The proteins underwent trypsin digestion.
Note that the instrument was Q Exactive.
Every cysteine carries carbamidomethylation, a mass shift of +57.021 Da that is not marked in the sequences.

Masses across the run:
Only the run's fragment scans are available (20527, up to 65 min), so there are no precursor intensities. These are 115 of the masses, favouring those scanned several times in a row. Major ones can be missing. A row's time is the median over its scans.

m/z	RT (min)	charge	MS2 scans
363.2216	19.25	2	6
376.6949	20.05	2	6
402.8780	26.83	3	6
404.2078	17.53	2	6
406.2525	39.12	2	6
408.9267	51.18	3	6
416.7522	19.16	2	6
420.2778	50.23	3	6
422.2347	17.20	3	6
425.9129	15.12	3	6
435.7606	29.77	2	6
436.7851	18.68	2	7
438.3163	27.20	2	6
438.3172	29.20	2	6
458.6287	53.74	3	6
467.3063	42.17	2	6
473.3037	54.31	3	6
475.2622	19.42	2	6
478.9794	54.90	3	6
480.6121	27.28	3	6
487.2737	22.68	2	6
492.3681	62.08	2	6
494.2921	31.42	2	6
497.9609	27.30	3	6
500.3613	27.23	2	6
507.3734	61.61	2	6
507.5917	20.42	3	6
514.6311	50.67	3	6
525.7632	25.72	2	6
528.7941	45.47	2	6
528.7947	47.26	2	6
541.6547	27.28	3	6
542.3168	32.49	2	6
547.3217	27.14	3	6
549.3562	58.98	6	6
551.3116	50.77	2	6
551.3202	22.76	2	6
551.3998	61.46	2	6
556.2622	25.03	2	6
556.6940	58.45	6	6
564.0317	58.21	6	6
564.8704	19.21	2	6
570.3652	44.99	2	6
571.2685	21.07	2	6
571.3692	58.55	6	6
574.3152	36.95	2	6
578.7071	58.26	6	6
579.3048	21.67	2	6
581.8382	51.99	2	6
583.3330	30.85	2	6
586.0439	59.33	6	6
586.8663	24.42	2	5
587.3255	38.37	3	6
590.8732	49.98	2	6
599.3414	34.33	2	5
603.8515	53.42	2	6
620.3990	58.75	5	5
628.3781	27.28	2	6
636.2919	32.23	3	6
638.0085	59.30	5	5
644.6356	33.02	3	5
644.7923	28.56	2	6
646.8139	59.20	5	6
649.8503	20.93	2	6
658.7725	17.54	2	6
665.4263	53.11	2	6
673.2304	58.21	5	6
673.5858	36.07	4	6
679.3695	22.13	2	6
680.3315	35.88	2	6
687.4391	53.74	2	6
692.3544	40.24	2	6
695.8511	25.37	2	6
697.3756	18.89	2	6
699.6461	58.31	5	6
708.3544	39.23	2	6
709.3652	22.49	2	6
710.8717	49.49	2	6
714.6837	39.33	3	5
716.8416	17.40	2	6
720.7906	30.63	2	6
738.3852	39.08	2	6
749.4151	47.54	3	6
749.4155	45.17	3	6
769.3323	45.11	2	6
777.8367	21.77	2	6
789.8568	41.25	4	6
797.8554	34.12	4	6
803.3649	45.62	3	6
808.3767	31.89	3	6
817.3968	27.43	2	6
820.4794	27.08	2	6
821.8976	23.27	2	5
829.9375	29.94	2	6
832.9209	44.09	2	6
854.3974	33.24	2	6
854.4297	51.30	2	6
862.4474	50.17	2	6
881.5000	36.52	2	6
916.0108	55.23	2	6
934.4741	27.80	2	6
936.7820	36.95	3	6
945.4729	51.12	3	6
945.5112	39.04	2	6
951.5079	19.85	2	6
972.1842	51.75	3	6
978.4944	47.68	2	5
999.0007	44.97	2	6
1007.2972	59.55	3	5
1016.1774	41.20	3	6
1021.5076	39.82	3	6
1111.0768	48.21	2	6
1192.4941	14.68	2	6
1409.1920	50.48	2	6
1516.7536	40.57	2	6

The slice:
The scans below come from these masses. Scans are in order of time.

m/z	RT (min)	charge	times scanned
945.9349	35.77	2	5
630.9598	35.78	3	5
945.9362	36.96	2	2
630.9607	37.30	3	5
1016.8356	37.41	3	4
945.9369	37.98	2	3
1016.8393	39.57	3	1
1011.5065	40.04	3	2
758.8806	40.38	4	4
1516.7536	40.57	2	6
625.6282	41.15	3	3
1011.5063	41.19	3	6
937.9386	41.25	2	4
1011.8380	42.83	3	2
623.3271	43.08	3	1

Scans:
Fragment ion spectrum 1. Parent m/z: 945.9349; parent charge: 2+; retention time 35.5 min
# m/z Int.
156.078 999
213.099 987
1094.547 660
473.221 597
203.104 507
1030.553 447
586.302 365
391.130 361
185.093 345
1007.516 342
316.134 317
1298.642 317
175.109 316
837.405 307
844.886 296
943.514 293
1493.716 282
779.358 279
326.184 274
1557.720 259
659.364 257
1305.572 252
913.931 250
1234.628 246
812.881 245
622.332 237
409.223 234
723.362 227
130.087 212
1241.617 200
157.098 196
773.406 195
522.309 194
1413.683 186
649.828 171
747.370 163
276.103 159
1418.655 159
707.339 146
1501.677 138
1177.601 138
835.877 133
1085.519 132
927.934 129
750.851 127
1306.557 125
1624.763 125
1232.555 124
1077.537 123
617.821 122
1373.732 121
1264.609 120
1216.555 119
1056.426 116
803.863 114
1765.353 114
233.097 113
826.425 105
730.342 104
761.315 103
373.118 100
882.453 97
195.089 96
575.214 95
Hits:
1. TTMGSDGFSGLNHIM[+15.9949]IGH: 99%
Annotated peaks: 156.078 = y1+, 213.099 = y2+, 326.184 = y3+, 473.221 = y4+, 586.302 = y5+, 723.362 = y6+, 837.405 = y7+, 1007.516 = y9+, 1094.547 = y10+, 1241.617 = y11+, 1298.642 = y12+, 649.828 = y12++, 1413.683 = y13+, 707.339 = y13++, 750.851 = y14++, 1557.720 = y15+, 779.358 = y15++, 844.886 = y16++, 203.104 = b2+, 1305.572 = b13+, 1418.655 = b14+, 195.089 = y2-H2O+, 409.223 = y4-CH4SO+, 522.309 = y5-CH4SO+, 659.364 = y6-CH4SO+, 773.406 = y7-CH4SO+, 943.514 = y9-CH4SO+, 1030.553 = y10-CH4SO+, 1077.537 = y10-NH3+, 617.821 = y12-CH4SO++, 1493.716 = y15-CH4SO+, 747.370 = y15-CH4SO++, 1624.763 = y16-CH4SO+, 812.881 = y16-CH4SO++, 835.877 = y16-H2O++, 185.093 = b2-H2O+, 316.134 = b3-H2O+, 575.214 = b6-H2O+, 1501.677 = b15-CH4SO+, 175.109 = a2+, 913.931 = prec-CH4SO++, 233.097 = int. TM, 276.103 = int. MGS, 391.130 = int. MGSD

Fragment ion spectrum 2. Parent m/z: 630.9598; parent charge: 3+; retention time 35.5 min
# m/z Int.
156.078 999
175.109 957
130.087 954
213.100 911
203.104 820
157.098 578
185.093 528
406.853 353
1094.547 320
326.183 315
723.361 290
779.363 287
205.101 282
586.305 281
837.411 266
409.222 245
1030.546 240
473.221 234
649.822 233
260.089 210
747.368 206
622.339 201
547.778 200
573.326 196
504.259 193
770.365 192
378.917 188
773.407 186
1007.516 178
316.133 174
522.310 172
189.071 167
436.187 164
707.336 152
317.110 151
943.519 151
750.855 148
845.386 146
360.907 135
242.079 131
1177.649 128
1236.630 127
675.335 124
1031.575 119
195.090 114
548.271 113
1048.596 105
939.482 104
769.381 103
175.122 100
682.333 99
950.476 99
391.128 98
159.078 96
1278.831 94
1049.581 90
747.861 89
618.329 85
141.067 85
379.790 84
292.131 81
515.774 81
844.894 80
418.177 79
Same neutral mass as scan 1, in a different charge state and at about the same time. The peaks in common include that scan's y7+, y9+, y10+, y12++, y13++, y14++, y15++ and y16++.
Hits:
1. TTMGSDGFSGLNHIM[+15.9949]IGH: 99%
Annotated peaks: 156.078 = y1+, 213.100 = y2+, 326.183 = y3+, 473.221 = y4+, 586.305 = y5+, 723.361 = y6+, 837.411 = y7+, 1007.516 = y9+, 504.259 = y9++, 1094.547 = y10+, 547.778 = y10++, 649.822 = y12++, 707.336 = y13++, 750.855 = y14++, 779.363 = y15++, 844.894 = y16++, 203.104 = b2+, 195.090 = y2-H2O+, 409.222 = y4-CH4SO+, 522.310 = y5-CH4SO+, 773.407 = y7-CH4SO+, 943.519 = y9-CH4SO+, 1030.546 = y10-CH4SO+, 675.335 = y13-CH4SO++, 747.368 = y15-CH4SO++, 770.365 = y15-H2O++, 185.093 = b2-H2O+, 316.133 = b3-H2O+, 175.109 = a2+, 189.071 = int. MG, 242.079 = int. GSD-H2O, 260.089 = int. GSD, 292.131 = int. GFS, 317.110 = int. GSDG, 391.128 = int. MGSD

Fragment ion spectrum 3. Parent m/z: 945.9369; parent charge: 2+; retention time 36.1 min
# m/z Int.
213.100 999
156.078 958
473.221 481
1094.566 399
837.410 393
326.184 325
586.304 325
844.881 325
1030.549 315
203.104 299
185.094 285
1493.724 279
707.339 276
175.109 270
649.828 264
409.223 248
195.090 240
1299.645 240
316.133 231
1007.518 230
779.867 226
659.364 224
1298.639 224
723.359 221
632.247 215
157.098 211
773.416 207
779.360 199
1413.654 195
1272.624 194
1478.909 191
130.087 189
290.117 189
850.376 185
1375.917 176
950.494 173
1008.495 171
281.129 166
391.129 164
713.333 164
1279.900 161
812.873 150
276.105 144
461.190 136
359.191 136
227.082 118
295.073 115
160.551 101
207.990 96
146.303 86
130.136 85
Same neutral mass as scan 2, in a different charge state. The peaks in common include that scan's y5+, y6+, y7+, y9+, y12++, y13++, y15++ and y16++.
Hits:
1. TTMGSDGFSGLNHIM[+15.9949]IGH: 99%
Annotated peaks: 156.078 = y1+, 213.100 = y2+, 326.184 = y3+, 473.221 = y4+, 586.304 = y5+, 723.359 = y6+, 837.410 = y7+, 950.494 = y8+, 1007.518 = y9+, 1298.639 = y12+, 649.828 = y12++, 1413.654 = y13+, 707.339 = y13++, 779.360 = y15++, 844.881 = y16++, 203.104 = b2+, 195.090 = y2-H2O+, 409.223 = y4-CH4SO+, 659.364 = y6-CH4SO+, 1030.549 = y10-CH4SO+, 1493.724 = y15-CH4SO+, 185.094 = b2-H2O+, 316.133 = b3-H2O+, 632.247 = b7-H2O+, 175.109 = a2+, 276.105 = int. MGS, 290.117 = int. TMG, 391.129 = int. MGSD, 779.867 = y15++ iso1, 1299.645 = y12+ iso1

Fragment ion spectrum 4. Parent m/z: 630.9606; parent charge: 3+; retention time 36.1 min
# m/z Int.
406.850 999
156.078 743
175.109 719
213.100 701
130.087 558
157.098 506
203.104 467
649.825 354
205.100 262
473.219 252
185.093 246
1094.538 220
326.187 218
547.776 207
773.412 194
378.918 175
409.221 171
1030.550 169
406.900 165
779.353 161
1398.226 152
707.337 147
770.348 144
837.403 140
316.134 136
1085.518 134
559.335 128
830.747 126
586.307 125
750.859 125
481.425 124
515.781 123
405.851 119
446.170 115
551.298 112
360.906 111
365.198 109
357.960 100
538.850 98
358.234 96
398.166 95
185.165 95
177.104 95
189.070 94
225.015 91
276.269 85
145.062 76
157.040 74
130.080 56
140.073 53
Same neutral mass as scan 3, at another charge and at about the same time. Shared peaks include scan 3's y2+, y3+, y4+, y5+, y7+, y12++, y13++ and y15++.
Hits:
1. TTMGSDGFSGLNHIM[+15.9949]IGH: 99%
Annotated peaks: 156.078 = y1+, 213.100 = y2+, 326.187 = y3+, 473.219 = y4+, 586.307 = y5+, 837.403 = y7+, 1094.538 = y10+, 547.776 = y10++, 649.825 = y12++, 707.337 = y13++, 750.859 = y14++, 779.353 = y15++, 203.104 = b2+, 409.221 = y4-CH4SO+, 773.412 = y7-CH4SO+, 1030.550 = y10-CH4SO+, 515.781 = y10-CH4SO++, 770.348 = y15-H2O++, 185.093 = b2-H2O+, 316.134 = b3-H2O+, 175.109 = a2+, 145.062 = int. GS, 177.104 = int. GF-CO, 189.070 = int. MG, 205.100 = int. GF, 365.198 = int. LNH

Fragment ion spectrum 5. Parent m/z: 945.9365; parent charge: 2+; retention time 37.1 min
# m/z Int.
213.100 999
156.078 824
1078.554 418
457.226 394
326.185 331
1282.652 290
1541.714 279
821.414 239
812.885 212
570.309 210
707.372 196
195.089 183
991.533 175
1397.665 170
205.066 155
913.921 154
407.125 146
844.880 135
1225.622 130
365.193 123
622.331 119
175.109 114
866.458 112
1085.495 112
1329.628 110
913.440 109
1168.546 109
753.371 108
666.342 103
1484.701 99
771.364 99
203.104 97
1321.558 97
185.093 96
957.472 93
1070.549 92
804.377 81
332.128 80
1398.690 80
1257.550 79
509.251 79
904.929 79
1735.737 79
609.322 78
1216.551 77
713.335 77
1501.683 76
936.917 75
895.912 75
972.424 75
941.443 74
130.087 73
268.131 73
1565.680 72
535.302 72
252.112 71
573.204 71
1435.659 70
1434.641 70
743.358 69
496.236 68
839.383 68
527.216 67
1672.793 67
Same precursor as scan 3. A modification may sit on another residue here, which would move the fragments between the two sites. The peaks in common include that scan's b2+, y1+, y2+, y3+ and y16++.
Hits:
1. TTM[+15.9949]GSDGFSGLNHIMIGH: 99%
Annotated peaks: 156.078 = y1+, 213.100 = y2+, 326.185 = y3+, 457.226 = y4+, 570.309 = y5+, 707.372 = y6+, 821.414 = y7+, 1078.554 = y10+, 1225.622 = y11+, 1282.652 = y12+, 1397.665 = y13+, 1484.701 = y14+, 1541.714 = y15+, 771.364 = y15++, 844.880 = y16++, 203.104 = b2+, 1321.558 = b13+, 1434.641 = b14+, 1565.680 = b15+, 195.089 = y2-H2O+, 812.885 = y16-CH4SO++, 185.093 = b2-H2O+, 332.128 = b3-H2O+, 1257.550 = b13-CH4SO+, 1501.683 = b15-CH4SO+, 175.109 = a2+, 936.917 = prec-H2O++, 205.066 = int. M[+15.9949]G, 252.112 = int. NH, 365.193 = int. LNH, 407.125 = int. M[+15.9949]GSD, 496.236 = int. NHIM

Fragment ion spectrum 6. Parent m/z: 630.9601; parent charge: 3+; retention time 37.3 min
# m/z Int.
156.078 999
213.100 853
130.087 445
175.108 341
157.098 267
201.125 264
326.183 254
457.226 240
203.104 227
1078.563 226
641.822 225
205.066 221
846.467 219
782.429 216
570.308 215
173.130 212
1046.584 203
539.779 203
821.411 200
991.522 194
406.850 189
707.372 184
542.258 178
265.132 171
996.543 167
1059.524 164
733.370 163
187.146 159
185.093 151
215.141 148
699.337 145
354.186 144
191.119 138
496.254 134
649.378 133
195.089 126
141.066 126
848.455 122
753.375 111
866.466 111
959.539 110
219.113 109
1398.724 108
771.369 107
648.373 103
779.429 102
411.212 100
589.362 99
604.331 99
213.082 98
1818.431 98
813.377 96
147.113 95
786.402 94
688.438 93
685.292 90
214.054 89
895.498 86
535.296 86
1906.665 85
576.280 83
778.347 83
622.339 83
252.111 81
Same neutral mass as scan 5, in a different charge state and at about the same time. The peaks in common include that scan's y2+, y3+, y4+, y5+, y6+, y7+, y10+ and y15++.
Hits:
1. TTM[+15.9949]GSDGFSGLNHIMIGH: 99%
Annotated peaks: 156.078 = y1+, 213.100 = y2+, 326.183 = y3+, 457.226 = y4+, 570.308 = y5+, 707.372 = y6+, 354.186 = y6++, 821.411 = y7+, 411.212 = y7++, 991.522 = y9+, 496.254 = y9++, 1078.563 = y10+, 539.779 = y10++, 641.822 = y12++, 699.337 = y13++, 771.369 = y15++, 203.104 = b2+, 195.089 = y2-H2O+, 185.093 = b2-H2O+, 175.108 = a2+, 205.066 = int. M[+15.9949]G, 252.111 = int. NH

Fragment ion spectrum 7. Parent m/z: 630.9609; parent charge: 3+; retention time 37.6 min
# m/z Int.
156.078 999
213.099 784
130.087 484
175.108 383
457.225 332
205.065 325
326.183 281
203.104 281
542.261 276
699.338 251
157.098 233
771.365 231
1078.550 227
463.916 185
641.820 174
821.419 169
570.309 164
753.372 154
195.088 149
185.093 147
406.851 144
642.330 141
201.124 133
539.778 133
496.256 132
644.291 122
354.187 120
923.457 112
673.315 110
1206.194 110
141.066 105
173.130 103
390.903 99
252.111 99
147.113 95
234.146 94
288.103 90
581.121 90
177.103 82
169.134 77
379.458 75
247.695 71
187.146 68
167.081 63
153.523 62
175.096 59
Same precursor as scan 4, but 2 min later. A modification may sit on another residue here, which would move the fragments between the two sites. Recurring here: that scan's b2+, y1+, y2+ and y3+.
Hits:
1. TTM[+15.9949]GSDGFSGLNHIMIGH: 99%
Annotated peaks: 156.078 = y1+, 213.099 = y2+, 326.183 = y3+, 457.225 = y4+, 570.309 = y5+, 354.187 = y6++, 821.419 = y7+, 1078.550 = y10+, 539.778 = y10++, 641.820 = y12++, 699.338 = y13++, 771.365 = y15++, 203.104 = b2+, 195.088 = y2-H2O+, 185.093 = b2-H2O+, 175.108 = a2+, 205.065 = int. M[+15.9949]G, 252.111 = int. NH

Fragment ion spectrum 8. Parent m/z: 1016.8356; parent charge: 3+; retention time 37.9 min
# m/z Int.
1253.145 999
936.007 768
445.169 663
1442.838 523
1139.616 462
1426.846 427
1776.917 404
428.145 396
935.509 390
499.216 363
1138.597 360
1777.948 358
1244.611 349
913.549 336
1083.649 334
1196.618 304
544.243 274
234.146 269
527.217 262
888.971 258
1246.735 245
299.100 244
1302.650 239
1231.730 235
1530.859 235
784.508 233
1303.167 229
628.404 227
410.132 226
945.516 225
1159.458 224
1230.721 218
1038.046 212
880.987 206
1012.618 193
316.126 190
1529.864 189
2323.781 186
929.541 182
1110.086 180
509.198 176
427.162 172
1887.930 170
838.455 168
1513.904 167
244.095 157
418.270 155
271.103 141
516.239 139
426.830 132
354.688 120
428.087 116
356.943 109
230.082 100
Hits:
1. SGGNEVGGDGGSGQISCSP[+15.9949]VFAVERPIALSK: 70%
Annotated peaks: 234.146 = y2+, 418.270 = y4+, 628.404 = y6+, 784.508 = y7+, 913.549 = y8+, 1012.618 = y9+, 1083.649 = y10+, 1230.721 = y11+, 1442.838 = y13+, 1529.864 = y14+, 1776.917 = y16+, 888.971 = y16++, 945.516 = y17++, 1038.046 = y19++, 1110.086 = y21++, 1138.597 = y22++, 1253.145 = y25++, 1302.650 = y26++, 316.126 = b4+, 445.169 = b5+, 544.243 = b6+, 1159.458 = b14+, 1244.611 = y25-NH3++, 299.100 = b4-NH3+, 427.162 = b5-H2O+, 428.145 = b5-NH3+, 527.217 = b6-NH3+, 516.239 = a6+, 244.095 = int. NE, 1231.730 = y11+ iso1, 1530.859 = y14+ iso1

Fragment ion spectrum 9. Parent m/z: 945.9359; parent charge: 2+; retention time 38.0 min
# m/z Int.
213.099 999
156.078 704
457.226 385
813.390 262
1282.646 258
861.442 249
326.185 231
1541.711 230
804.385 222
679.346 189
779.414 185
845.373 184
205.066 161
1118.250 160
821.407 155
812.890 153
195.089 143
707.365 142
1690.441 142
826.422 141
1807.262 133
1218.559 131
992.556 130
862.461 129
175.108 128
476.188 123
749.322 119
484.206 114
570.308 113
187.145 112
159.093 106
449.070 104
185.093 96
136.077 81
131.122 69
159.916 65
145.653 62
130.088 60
The same neutral mass as scan 2, in a different charge state, but 2 min later. A modification may sit on another residue here, which would move the fragments between the two sites. Recurring here: that scan's y1+, y2+ and y3+.
Hits:
1. TTM[+15.9949]GSDGFSGLNHIMIGH: 99%
Annotated peaks: 156.078 = y1+, 213.099 = y2+, 326.185 = y3+, 457.226 = y4+, 570.308 = y5+, 707.365 = y6+, 821.407 = y7+, 1282.646 = y12+, 1541.711 = y15+, 195.089 = y2-H2O+, 804.385 = y7-NH3+, 185.093 = b2-H2O+, 476.188 = b5-H2O+, 175.108 = a2+, 205.066 = int. M[+15.9949]G

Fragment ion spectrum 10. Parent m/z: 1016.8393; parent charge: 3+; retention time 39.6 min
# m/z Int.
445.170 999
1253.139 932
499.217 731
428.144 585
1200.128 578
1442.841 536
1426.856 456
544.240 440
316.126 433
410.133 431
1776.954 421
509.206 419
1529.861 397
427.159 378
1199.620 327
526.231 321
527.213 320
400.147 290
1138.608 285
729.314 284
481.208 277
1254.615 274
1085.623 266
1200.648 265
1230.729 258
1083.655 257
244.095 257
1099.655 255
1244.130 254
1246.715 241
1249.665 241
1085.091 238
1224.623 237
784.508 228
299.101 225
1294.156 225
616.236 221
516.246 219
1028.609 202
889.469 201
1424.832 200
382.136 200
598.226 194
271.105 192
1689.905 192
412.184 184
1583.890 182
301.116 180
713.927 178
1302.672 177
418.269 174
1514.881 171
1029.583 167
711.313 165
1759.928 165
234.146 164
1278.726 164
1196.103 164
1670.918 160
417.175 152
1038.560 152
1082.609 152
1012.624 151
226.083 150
Hits:
1. SGGNEVGGDGGSGQISCSP[+15.9949]VFAVERPIALSK: 55%
Annotated peaks: 234.146 = y2+, 418.269 = y4+, 784.508 = y7+, 1012.624 = y9+, 1083.655 = y10+, 1230.729 = y11+, 1442.841 = y13+, 1529.861 = y14+, 1689.905 = y15+, 1776.954 = y16+, 1138.608 = y22++, 1196.103 = y23++, 1224.623 = y24++, 1253.139 = y25++, 1302.672 = y26++, 316.126 = b4+, 445.170 = b5+, 544.240 = b6+, 1424.832 = y13-H2O+, 1759.928 = y16-NH3+, 1244.130 = y25-H2O++, 1294.156 = y26-NH3++, 299.101 = b4-NH3+, 427.159 = b5-H2O+, 428.144 = b5-NH3+, 526.231 = b6-H2O+, 527.213 = b6-NH3+, 417.175 = a5+, 516.246 = a6+, 226.083 = int. NE-H2O, 244.095 = int. NE, 301.116 = int. GNE

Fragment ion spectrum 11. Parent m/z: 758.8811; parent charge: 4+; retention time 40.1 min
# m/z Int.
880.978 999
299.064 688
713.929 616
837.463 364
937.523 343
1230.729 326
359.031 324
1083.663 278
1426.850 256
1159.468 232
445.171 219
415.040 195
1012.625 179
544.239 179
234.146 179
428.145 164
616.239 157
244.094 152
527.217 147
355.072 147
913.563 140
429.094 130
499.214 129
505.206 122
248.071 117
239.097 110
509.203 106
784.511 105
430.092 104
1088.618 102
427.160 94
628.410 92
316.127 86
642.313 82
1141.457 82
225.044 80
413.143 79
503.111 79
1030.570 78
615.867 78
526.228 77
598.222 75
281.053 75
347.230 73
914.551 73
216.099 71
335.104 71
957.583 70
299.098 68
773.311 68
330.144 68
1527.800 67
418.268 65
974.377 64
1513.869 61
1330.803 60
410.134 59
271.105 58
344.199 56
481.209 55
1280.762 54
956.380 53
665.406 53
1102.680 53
Hits:
1. SGGNEVGGDGGSGQISCSPVFAVERPIALSK: 99%
Annotated peaks: 234.146 = y2+, 347.230 = y3+, 418.268 = y4+, 628.410 = y6+, 784.511 = y7+, 1012.625 = y9+, 1083.663 = y10+, 1230.729 = y11+, 615.867 = y11++, 665.406 = y12++, 1426.850 = y13+, 713.929 = y13++, 837.463 = y15++, 880.978 = y16++, 937.523 = y17++, 316.127 = b4+, 445.171 = b5+, 544.239 = b6+, 773.311 = b9+, 1159.468 = b14+, 299.098 = b4-NH3+, 427.160 = b5-H2O+, 428.145 = b5-NH3+, 526.228 = b6-H2O+, 527.217 = b6-NH3+, 956.380 = b12-H2O+, 1141.457 = b14-H2O+, 216.099 = int. NE-CO, 244.094 = int. NE, 248.071 = int. SC, 330.144 = int. GSGQ, 335.104 = int. SCS, 344.199 = int. PVF

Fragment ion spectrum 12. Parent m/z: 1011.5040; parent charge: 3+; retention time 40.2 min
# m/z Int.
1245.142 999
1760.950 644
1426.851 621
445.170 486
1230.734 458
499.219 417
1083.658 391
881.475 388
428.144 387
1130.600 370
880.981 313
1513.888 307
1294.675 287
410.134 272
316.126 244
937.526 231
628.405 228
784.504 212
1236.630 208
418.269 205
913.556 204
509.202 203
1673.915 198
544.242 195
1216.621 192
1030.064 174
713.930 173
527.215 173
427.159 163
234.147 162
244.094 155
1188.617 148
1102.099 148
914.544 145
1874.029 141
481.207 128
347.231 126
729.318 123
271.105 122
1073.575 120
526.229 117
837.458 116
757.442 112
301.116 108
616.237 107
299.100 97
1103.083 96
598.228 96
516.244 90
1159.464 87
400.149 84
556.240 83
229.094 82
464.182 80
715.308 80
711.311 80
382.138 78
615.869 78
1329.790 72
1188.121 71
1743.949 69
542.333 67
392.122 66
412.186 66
The same neutral mass as scan 11, in a different charge state and at about the same time. Recurring here: that scan's y10+, y11+, y11++, y13+, y13++, y15++, y16++ and y17++.
Hits:
1. SGGNEVGGDGGSGQISCSPVFAVERPIALSK: 99%
Annotated peaks: 234.147 = y2+, 347.231 = y3+, 418.269 = y4+, 628.405 = y6+, 784.504 = y7+, 913.556 = y8+, 1083.658 = y10+, 542.333 = y10++, 1230.734 = y11+, 615.869 = y11++, 1329.790 = y12+, 1426.851 = y13+, 713.930 = y13++, 1513.888 = y14+, 757.442 = y14++, 1673.915 = y15+, 837.458 = y15++, 1760.950 = y16+, 880.981 = y16++, 1874.029 = y17+, 937.526 = y17++, 1030.064 = y19++, 1073.575 = y20++, 1102.099 = y21++, 1130.600 = y22++, 1188.121 = y23++, 1216.621 = y24++, 1245.142 = y25++, 1294.675 = y26++, 316.126 = b4+, 445.170 = b5+, 544.242 = b6+, 1159.464 = b14+, 1743.949 = y16-NH3+, 1236.630 = y25-NH3++, 299.100 = b4-NH3+, 427.159 = b5-H2O+, 428.144 = b5-NH3+, 526.229 = b6-H2O+, 527.215 = b6-NH3+, 516.244 = a6+, 229.094 = int. GGN, 244.094 = int. NE, 301.116 = int. GNE, 881.475 = y16++ iso1, 1188.617 = y23++ iso1

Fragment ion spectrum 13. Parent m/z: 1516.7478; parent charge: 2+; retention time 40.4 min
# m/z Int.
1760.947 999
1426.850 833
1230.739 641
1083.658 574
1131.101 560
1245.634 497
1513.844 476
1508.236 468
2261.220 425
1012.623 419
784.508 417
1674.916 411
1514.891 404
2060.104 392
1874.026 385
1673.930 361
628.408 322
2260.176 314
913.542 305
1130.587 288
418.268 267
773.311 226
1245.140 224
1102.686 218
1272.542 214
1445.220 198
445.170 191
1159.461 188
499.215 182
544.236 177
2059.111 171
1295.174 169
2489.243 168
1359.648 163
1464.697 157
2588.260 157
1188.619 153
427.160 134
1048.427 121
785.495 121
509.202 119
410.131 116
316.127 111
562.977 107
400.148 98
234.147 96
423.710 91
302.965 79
The same neutral mass as scan 12, in a different charge state and at about the same time. The peaks in common include that scan's y10+, y11+, y13+, y15+, y16+, y17+, y22++ and y25++.
Hits:
1. SGGNEVGGDGGSGQISCSPVFAVERPIALSK: 90%
Annotated peaks: 234.147 = y2+, 418.268 = y4+, 628.408 = y6+, 784.508 = y7+, 913.542 = y8+, 1012.623 = y9+, 1083.658 = y10+, 1230.739 = y11+, 1426.850 = y13+, 1673.930 = y15+, 1760.947 = y16+, 1874.026 = y17+, 2059.111 = y19+, 2260.176 = y22+, 1130.587 = y22++, 2489.243 = y25+, 1245.140 = y25++, 316.127 = b4+, 445.170 = b5+, 544.236 = b6+, 773.311 = b9+, 1159.461 = b14+, 1272.542 = b15+, 1464.697 = y30-NH3++, 427.160 = b5-H2O+, 1508.236 = prec-NH3++, 1245.634 = y25++ iso1, 2060.104 = y19+ iso1

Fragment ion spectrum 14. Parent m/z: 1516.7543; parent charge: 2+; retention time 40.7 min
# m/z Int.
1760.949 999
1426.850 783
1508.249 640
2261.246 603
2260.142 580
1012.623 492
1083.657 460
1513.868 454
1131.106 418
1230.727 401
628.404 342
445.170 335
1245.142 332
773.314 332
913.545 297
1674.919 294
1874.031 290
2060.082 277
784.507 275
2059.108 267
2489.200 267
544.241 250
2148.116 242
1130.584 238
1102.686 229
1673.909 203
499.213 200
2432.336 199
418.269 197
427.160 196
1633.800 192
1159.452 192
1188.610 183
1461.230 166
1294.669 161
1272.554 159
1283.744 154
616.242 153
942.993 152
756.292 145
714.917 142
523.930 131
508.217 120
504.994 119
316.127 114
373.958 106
Same neutral mass as scan 11, at another charge. Shared peaks include scan 11's b14+, y4+, y6+, y7+, y9+, y10+, y11+ and y13+.
Hits:
1. SGGNEVGGDGGSGQISCSPVFAVERPIALSK: 99%
Annotated peaks: 418.269 = y4+, 628.404 = y6+, 784.507 = y7+, 913.545 = y8+, 1012.623 = y9+, 1083.657 = y10+, 1230.727 = y11+, 1426.850 = y13+, 1513.868 = y14+, 1673.909 = y15+, 1760.949 = y16+, 1874.031 = y17+, 2059.108 = y19+, 1130.584 = y22++, 1245.142 = y25++, 1294.669 = y26++, 316.127 = b4+, 445.170 = b5+, 544.241 = b6+, 773.314 = b9+, 1159.452 = b14+, 1272.554 = b15+, 427.160 = b5-H2O+, 756.292 = b9-NH3+, 1508.249 = prec-NH3++, 1674.919 = y15+ iso1

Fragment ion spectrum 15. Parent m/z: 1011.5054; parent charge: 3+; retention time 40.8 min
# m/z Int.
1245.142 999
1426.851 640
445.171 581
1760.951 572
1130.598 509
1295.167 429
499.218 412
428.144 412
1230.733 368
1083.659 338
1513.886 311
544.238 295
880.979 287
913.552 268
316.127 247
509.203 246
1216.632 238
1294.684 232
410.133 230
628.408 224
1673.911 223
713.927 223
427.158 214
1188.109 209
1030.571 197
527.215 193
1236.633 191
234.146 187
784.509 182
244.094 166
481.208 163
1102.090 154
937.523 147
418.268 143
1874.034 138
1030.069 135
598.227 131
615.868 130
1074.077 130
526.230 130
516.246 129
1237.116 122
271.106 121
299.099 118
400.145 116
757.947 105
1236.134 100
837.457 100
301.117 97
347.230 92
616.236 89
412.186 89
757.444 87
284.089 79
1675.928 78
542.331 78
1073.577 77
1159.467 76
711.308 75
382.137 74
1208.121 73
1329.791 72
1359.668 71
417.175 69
The same neutral mass as scan 14, at another charge and at about the same time. Shared peaks include that scan's y13+, y14+, y15+, y16+, y17+, y22++, y25++ and y26++.
Hits:
1. SGGNEVGGDGGSGQISCSPVFAVERPIALSK: 99%
Annotated peaks: 234.146 = y2+, 347.230 = y3+, 418.268 = y4+, 628.408 = y6+, 784.509 = y7+, 913.552 = y8+, 1083.659 = y10+, 542.331 = y10++, 1230.733 = y11+, 615.868 = y11++, 1329.791 = y12+, 1426.851 = y13+, 713.927 = y13++, 1513.886 = y14+, 757.444 = y14++, 1673.911 = y15+, 837.457 = y15++, 1760.951 = y16+, 880.979 = y16++, 1874.034 = y17+, 937.523 = y17++, 1030.069 = y19++, 1073.577 = y20++, 1102.090 = y21++, 1130.598 = y22++, 1188.109 = y23++, 1216.632 = y24++, 1245.142 = y25++, 1294.684 = y26++, 316.127 = b4+, 445.171 = b5+, 544.238 = b6+, 1159.467 = b14+, 1208.121 = y24-NH3++, 1236.134 = y25-H2O++, 1236.633 = y25-NH3++, 299.099 = b4-NH3+, 427.158 = b5-H2O+, 428.144 = b5-NH3+, 526.230 = b6-H2O+, 527.215 = b6-NH3+, 417.175 = a5+, 516.246 = a6+, 244.094 = int. NE, 301.117 = int. GNE, 757.947 = y14++ iso1, 1030.571 = y19++ iso1, 1074.077 = y20++ iso1

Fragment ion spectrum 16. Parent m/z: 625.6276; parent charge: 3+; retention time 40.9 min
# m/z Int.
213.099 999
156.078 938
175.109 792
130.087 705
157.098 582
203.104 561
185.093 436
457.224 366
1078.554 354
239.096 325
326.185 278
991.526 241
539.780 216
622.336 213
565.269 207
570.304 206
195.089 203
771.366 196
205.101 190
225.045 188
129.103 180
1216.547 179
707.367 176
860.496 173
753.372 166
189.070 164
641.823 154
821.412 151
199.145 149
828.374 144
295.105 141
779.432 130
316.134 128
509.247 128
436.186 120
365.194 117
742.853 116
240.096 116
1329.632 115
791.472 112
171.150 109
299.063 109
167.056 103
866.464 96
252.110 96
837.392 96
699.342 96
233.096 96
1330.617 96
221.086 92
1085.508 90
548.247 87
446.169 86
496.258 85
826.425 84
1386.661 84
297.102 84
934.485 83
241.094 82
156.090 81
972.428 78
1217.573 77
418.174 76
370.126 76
Compared with scan 1, the neutral mass is about 15.99 Da lighter. Shared peaks include scan 1's b2+, y1+, y2+ and y3+. Moved by the same mass: scan 1's y4+ to 457.224, y5+ to 570.304, y6+ to 707.367, y7+ to 821.412, y9+ to 991.526.
Hits:
1. TTMGSDGFSGLNHIMIGH: 99%
Annotated peaks: 156.078 = y1+, 213.099 = y2+, 326.185 = y3+, 457.224 = y4+, 570.304 = y5+, 707.367 = y6+, 821.412 = y7+, 934.485 = y8+, 991.526 = y9+, 496.258 = y9++, 1078.554 = y10+, 539.780 = y10++, 641.823 = y12++, 699.342 = y13++, 742.853 = y14++, 771.366 = y15++, 203.104 = b2+, 195.089 = y2-H2O+, 828.374 = y16-NH3++, 185.093 = b2-H2O+, 316.134 = b3-H2O+, 175.109 = a2+, 189.070 = int. MG, 205.101 = int. TM-CO, 233.096 = int. TM, 252.110 = int. NH, 365.194 = int. LNH

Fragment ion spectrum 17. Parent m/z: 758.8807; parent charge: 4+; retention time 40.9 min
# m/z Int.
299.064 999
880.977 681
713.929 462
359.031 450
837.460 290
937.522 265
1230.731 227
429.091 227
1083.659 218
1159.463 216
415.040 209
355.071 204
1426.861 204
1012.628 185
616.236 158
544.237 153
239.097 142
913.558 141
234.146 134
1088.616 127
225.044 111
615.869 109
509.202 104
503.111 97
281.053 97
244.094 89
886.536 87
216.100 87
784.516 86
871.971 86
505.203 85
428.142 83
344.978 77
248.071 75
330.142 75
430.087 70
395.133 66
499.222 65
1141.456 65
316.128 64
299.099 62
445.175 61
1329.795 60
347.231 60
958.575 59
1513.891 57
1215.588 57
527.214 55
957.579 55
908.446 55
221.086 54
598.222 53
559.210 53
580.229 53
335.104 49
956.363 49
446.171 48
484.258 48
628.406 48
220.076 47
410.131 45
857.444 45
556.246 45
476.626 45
The same neutral mass as scan 14, in a different charge state and at about the same time. Recurring here: scan 14's y6+, y7+, y8+, y9+, y10+, y11+, y13+ and y14+.
Hits:
1. SGGNEVGGDGGSGQISCSPVFAVERPIALSK: 99%
Annotated peaks: 234.146 = y2+, 347.231 = y3+, 628.406 = y6+, 784.516 = y7+, 913.558 = y8+, 1012.628 = y9+, 1083.659 = y10+, 1230.731 = y11+, 615.869 = y11++, 1329.795 = y12+, 1426.861 = y13+, 713.929 = y13++, 1513.891 = y14+, 837.460 = y15++, 880.977 = y16++, 937.522 = y17++, 316.128 = b4+, 445.175 = b5+, 544.237 = b6+, 1159.463 = b14+, 871.971 = y16-H2O++, 299.099 = b4-NH3+, 428.142 = b5-NH3+, 527.214 = b6-NH3+, 956.363 = b12-H2O+, 1141.456 = b14-H2O+, 216.100 = int. NE-CO, 220.076 = int. SC-CO, 244.094 = int. NE, 248.071 = int. SC, 330.142 = int. GSGQ, 335.104 = int. SCS

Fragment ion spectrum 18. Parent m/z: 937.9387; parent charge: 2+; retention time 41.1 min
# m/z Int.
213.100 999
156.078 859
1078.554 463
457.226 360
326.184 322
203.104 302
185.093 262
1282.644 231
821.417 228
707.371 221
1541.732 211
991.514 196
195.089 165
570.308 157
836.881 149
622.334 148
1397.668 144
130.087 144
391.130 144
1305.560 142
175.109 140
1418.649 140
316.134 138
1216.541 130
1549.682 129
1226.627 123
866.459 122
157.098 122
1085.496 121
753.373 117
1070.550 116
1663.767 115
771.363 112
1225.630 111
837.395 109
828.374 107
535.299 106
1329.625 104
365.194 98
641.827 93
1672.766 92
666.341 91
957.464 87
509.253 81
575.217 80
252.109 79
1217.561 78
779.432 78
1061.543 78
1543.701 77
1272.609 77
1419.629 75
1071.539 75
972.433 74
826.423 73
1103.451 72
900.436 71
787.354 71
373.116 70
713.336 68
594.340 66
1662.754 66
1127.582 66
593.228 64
Same neutral mass as scan 16, in a different charge state and at about the same time. Recurring here: that scan's y4+, y5+, y6+, y7+, y9+, y10+, y12++ and y15++.
Hits:
1. TTMGSDGFSGLNHIMIGH: 99%
Annotated peaks: 156.078 = y1+, 213.100 = y2+, 326.184 = y3+, 457.226 = y4+, 570.308 = y5+, 707.371 = y6+, 821.417 = y7+, 991.514 = y9+, 1078.554 = y10+, 1225.630 = y11+, 1282.644 = y12+, 641.827 = y12++, 1397.668 = y13+, 1541.732 = y15+, 771.363 = y15++, 1672.766 = y16+, 836.881 = y16++, 203.104 = b2+, 593.228 = b6+, 1305.560 = b13+, 1418.649 = b14+, 1549.682 = b15+, 1662.754 = b16+, 195.089 = y2-H2O+, 828.374 = y16-NH3++, 185.093 = b2-H2O+, 316.134 = b3-H2O+, 575.217 = b6-H2O+, 175.109 = a2+, 252.109 = int. NH, 365.194 = int. LNH, 391.130 = int. MGSD, 1226.627 = y11+ iso1, 1663.767 = b16+ iso1

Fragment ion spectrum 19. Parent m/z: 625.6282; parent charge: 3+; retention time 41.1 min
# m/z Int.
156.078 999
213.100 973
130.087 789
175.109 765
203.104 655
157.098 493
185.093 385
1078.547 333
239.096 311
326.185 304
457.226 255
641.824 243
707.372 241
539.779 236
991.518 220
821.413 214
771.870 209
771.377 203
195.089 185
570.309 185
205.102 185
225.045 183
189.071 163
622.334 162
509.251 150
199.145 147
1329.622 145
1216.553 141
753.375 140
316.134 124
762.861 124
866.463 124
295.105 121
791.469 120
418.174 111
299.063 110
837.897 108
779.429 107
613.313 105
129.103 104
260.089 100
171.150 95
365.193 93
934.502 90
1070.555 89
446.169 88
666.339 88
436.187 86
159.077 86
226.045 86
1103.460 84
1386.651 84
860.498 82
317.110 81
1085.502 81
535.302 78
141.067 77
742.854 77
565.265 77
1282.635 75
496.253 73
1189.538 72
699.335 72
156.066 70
The same neutral mass as scan 18, in a different charge state and at about the same time. Shared peaks include that scan's y5+, y6+, y7+, y9+, y10+, y12+, y12++ and y15++.
Hits:
1. TTMGSDGFSGLNHIMIGH: 99%
Annotated peaks: 156.078 = y1+, 213.100 = y2+, 326.185 = y3+, 457.226 = y4+, 570.309 = y5+, 707.372 = y6+, 821.413 = y7+, 934.502 = y8+, 991.518 = y9+, 496.253 = y9++, 1078.547 = y10+, 539.779 = y10++, 613.313 = y11++, 1282.635 = y12+, 641.824 = y12++, 699.335 = y13++, 742.854 = y14++, 771.377 = y15++, 203.104 = b2+, 195.089 = y2-H2O+, 762.861 = y15-NH3++, 185.093 = b2-H2O+, 316.134 = b3-H2O+, 175.109 = a2+, 189.071 = int. MG, 260.089 = int. GSD, 317.110 = int. GSDG, 365.193 = int. LNH

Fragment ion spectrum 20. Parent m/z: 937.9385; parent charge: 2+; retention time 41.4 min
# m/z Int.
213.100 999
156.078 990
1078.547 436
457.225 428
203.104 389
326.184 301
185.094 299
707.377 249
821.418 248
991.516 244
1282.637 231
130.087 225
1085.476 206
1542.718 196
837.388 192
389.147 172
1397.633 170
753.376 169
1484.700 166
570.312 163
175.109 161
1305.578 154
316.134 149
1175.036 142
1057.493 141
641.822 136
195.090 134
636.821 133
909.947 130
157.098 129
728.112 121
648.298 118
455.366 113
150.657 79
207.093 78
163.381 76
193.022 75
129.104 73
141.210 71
Same neutral mass as scan 19, at another charge and at about the same time. Shared peaks include scan 19's y4+, y5+, y6+, y7+, y9+, y10+, y12+ and y12++.
Hits:
1. TTMGSDGFSGLNHIMIGH: 99%
Annotated peaks: 156.078 = y1+, 213.100 = y2+, 326.184 = y3+, 457.225 = y4+, 570.312 = y5+, 707.377 = y6+, 821.418 = y7+, 991.516 = y9+, 1078.547 = y10+, 1282.637 = y12+, 641.822 = y12++, 1484.700 = y14+, 203.104 = b2+, 1305.578 = b13+, 195.090 = y2-H2O+, 185.094 = b2-H2O+, 316.134 = b3-H2O+, 175.109 = a2+

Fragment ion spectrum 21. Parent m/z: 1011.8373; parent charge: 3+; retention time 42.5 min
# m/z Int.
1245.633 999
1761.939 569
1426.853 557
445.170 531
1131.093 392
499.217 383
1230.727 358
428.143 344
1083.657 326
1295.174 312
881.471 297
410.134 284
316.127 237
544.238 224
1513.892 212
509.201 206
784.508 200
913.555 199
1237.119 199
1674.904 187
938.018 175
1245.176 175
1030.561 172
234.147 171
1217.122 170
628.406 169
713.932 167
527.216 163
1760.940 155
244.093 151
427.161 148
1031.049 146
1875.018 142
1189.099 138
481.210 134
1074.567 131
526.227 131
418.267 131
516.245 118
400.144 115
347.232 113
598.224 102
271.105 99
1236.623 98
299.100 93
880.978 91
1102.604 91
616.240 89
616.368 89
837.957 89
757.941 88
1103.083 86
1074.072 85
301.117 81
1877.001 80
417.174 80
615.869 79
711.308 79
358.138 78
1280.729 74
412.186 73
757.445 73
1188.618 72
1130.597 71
Hits: no confident match

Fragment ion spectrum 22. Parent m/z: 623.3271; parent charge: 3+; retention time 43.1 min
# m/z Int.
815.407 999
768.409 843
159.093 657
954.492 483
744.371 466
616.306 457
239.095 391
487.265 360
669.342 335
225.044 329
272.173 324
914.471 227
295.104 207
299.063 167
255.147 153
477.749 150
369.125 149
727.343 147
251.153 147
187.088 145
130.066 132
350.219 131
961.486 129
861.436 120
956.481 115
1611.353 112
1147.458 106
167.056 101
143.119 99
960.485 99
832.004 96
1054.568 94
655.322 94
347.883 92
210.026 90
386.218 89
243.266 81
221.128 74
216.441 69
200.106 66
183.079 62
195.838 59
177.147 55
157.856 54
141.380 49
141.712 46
Hits:
1. LHVGDFVWVAQETNPR: 99%
Annotated peaks: 272.173 = y2+, 386.218 = y3+, 487.265 = y4+, 616.306 = y5+, 744.371 = y6+, 815.407 = y7+, 914.471 = y8+, 251.153 = b2+, 350.219 = b3+, 669.342 = b6+, 768.409 = b7+, 954.492 = b8+, 477.749 = b8++, 255.147 = y2-NH3+, 727.343 = y6-NH3+, 200.106 = int. AQ, 159.093 = imm(W)

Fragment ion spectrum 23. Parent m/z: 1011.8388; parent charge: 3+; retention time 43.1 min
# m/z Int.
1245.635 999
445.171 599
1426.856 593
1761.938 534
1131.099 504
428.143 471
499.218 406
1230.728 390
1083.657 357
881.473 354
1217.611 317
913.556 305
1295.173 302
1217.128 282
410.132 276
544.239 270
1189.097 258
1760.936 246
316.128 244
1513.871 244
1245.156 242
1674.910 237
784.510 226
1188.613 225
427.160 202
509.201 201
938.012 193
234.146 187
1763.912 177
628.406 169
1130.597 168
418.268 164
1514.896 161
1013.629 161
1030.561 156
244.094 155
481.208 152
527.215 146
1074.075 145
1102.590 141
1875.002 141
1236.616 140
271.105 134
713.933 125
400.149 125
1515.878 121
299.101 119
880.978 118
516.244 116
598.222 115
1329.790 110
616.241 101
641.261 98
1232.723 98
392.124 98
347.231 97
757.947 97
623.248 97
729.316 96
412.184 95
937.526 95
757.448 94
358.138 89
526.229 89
Compared with scan 11, this peptide measures about 1.00 Da heavier. The peaks in common include that scan's y6+, y7+, y10+, y11+, y13+, y13++, y16++ and y17++.
Hits:
1. SGGNEVGGDGGSGQ[+0.9840]ISCSPVFAVERPIALSK: 60%
Annotated peaks: 234.146 = y2+, 347.231 = y3+, 418.268 = y4+, 628.406 = y6+, 784.510 = y7+, 913.556 = y8+, 1083.657 = y10+, 1230.728 = y11+, 1329.790 = y12+, 1426.856 = y13+, 713.933 = y13++, 1513.871 = y14+, 757.448 = y14++, 1760.936 = y16+, 880.978 = y16++, 937.526 = y17++, 1030.561 = y19++, 1074.075 = y20++, 1102.590 = y21++, 1131.099 = y22++, 1188.613 = y23++, 1217.128 = y24++, 1245.635 = y25++, 1295.173 = y26++, 316.128 = b4+, 445.171 = b5+, 544.239 = b6+, 1236.616 = y25-H2O++, 299.101 = b4-NH3+, 427.160 = b5-H2O+, 428.143 = b5-NH3+, 526.229 = b6-H2O+, 527.215 = b6-NH3+, 641.261 = b8-NH3+, 516.244 = a6+, 244.094 = int. NE, 358.138 = int. GGNE, 757.947 = y14++ iso1

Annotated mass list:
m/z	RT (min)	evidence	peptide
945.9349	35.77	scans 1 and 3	TTMGSDGFSGLNHIM[+15.9949]IGH
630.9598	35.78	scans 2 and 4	TTMGSDGFSGLNHIM[+15.9949]IGH
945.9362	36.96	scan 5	TTM[+15.9949]GSDGFSGLNHIMIGH
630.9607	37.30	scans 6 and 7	TTM[+15.9949]GSDGFSGLNHIMIGH
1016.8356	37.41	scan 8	SGGNEVGGDGGSGQISCSP[+15.9949]VFAVERPIALSK (uncertain)
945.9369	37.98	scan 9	TTM[+15.9949]GSDGFSGLNHIMIGH
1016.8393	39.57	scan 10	SGGNEVGGDGGSGQISCSP[+15.9949]VFAVERPIALSK (uncertain)
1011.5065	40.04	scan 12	SGGNEVGGDGGSGQISCSPVFAVERPIALSK
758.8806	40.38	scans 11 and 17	SGGNEVGGDGGSGQISCSPVFAVERPIALSK
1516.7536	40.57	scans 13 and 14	SGGNEVGGDGGSGQISCSPVFAVERPIALSK
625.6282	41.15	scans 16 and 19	TTMGSDGFSGLNHIMIGH
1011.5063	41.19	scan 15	SGGNEVGGDGGSGQISCSPVFAVERPIALSK
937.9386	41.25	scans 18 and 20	TTMGSDGFSGLNHIMIGH
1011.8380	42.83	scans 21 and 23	SGGNEVGGDGGSGQ[+0.9840]ISCSPVFAVERPIALSK (uncertain)
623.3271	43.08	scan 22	LHVGDFVWVAQETNPR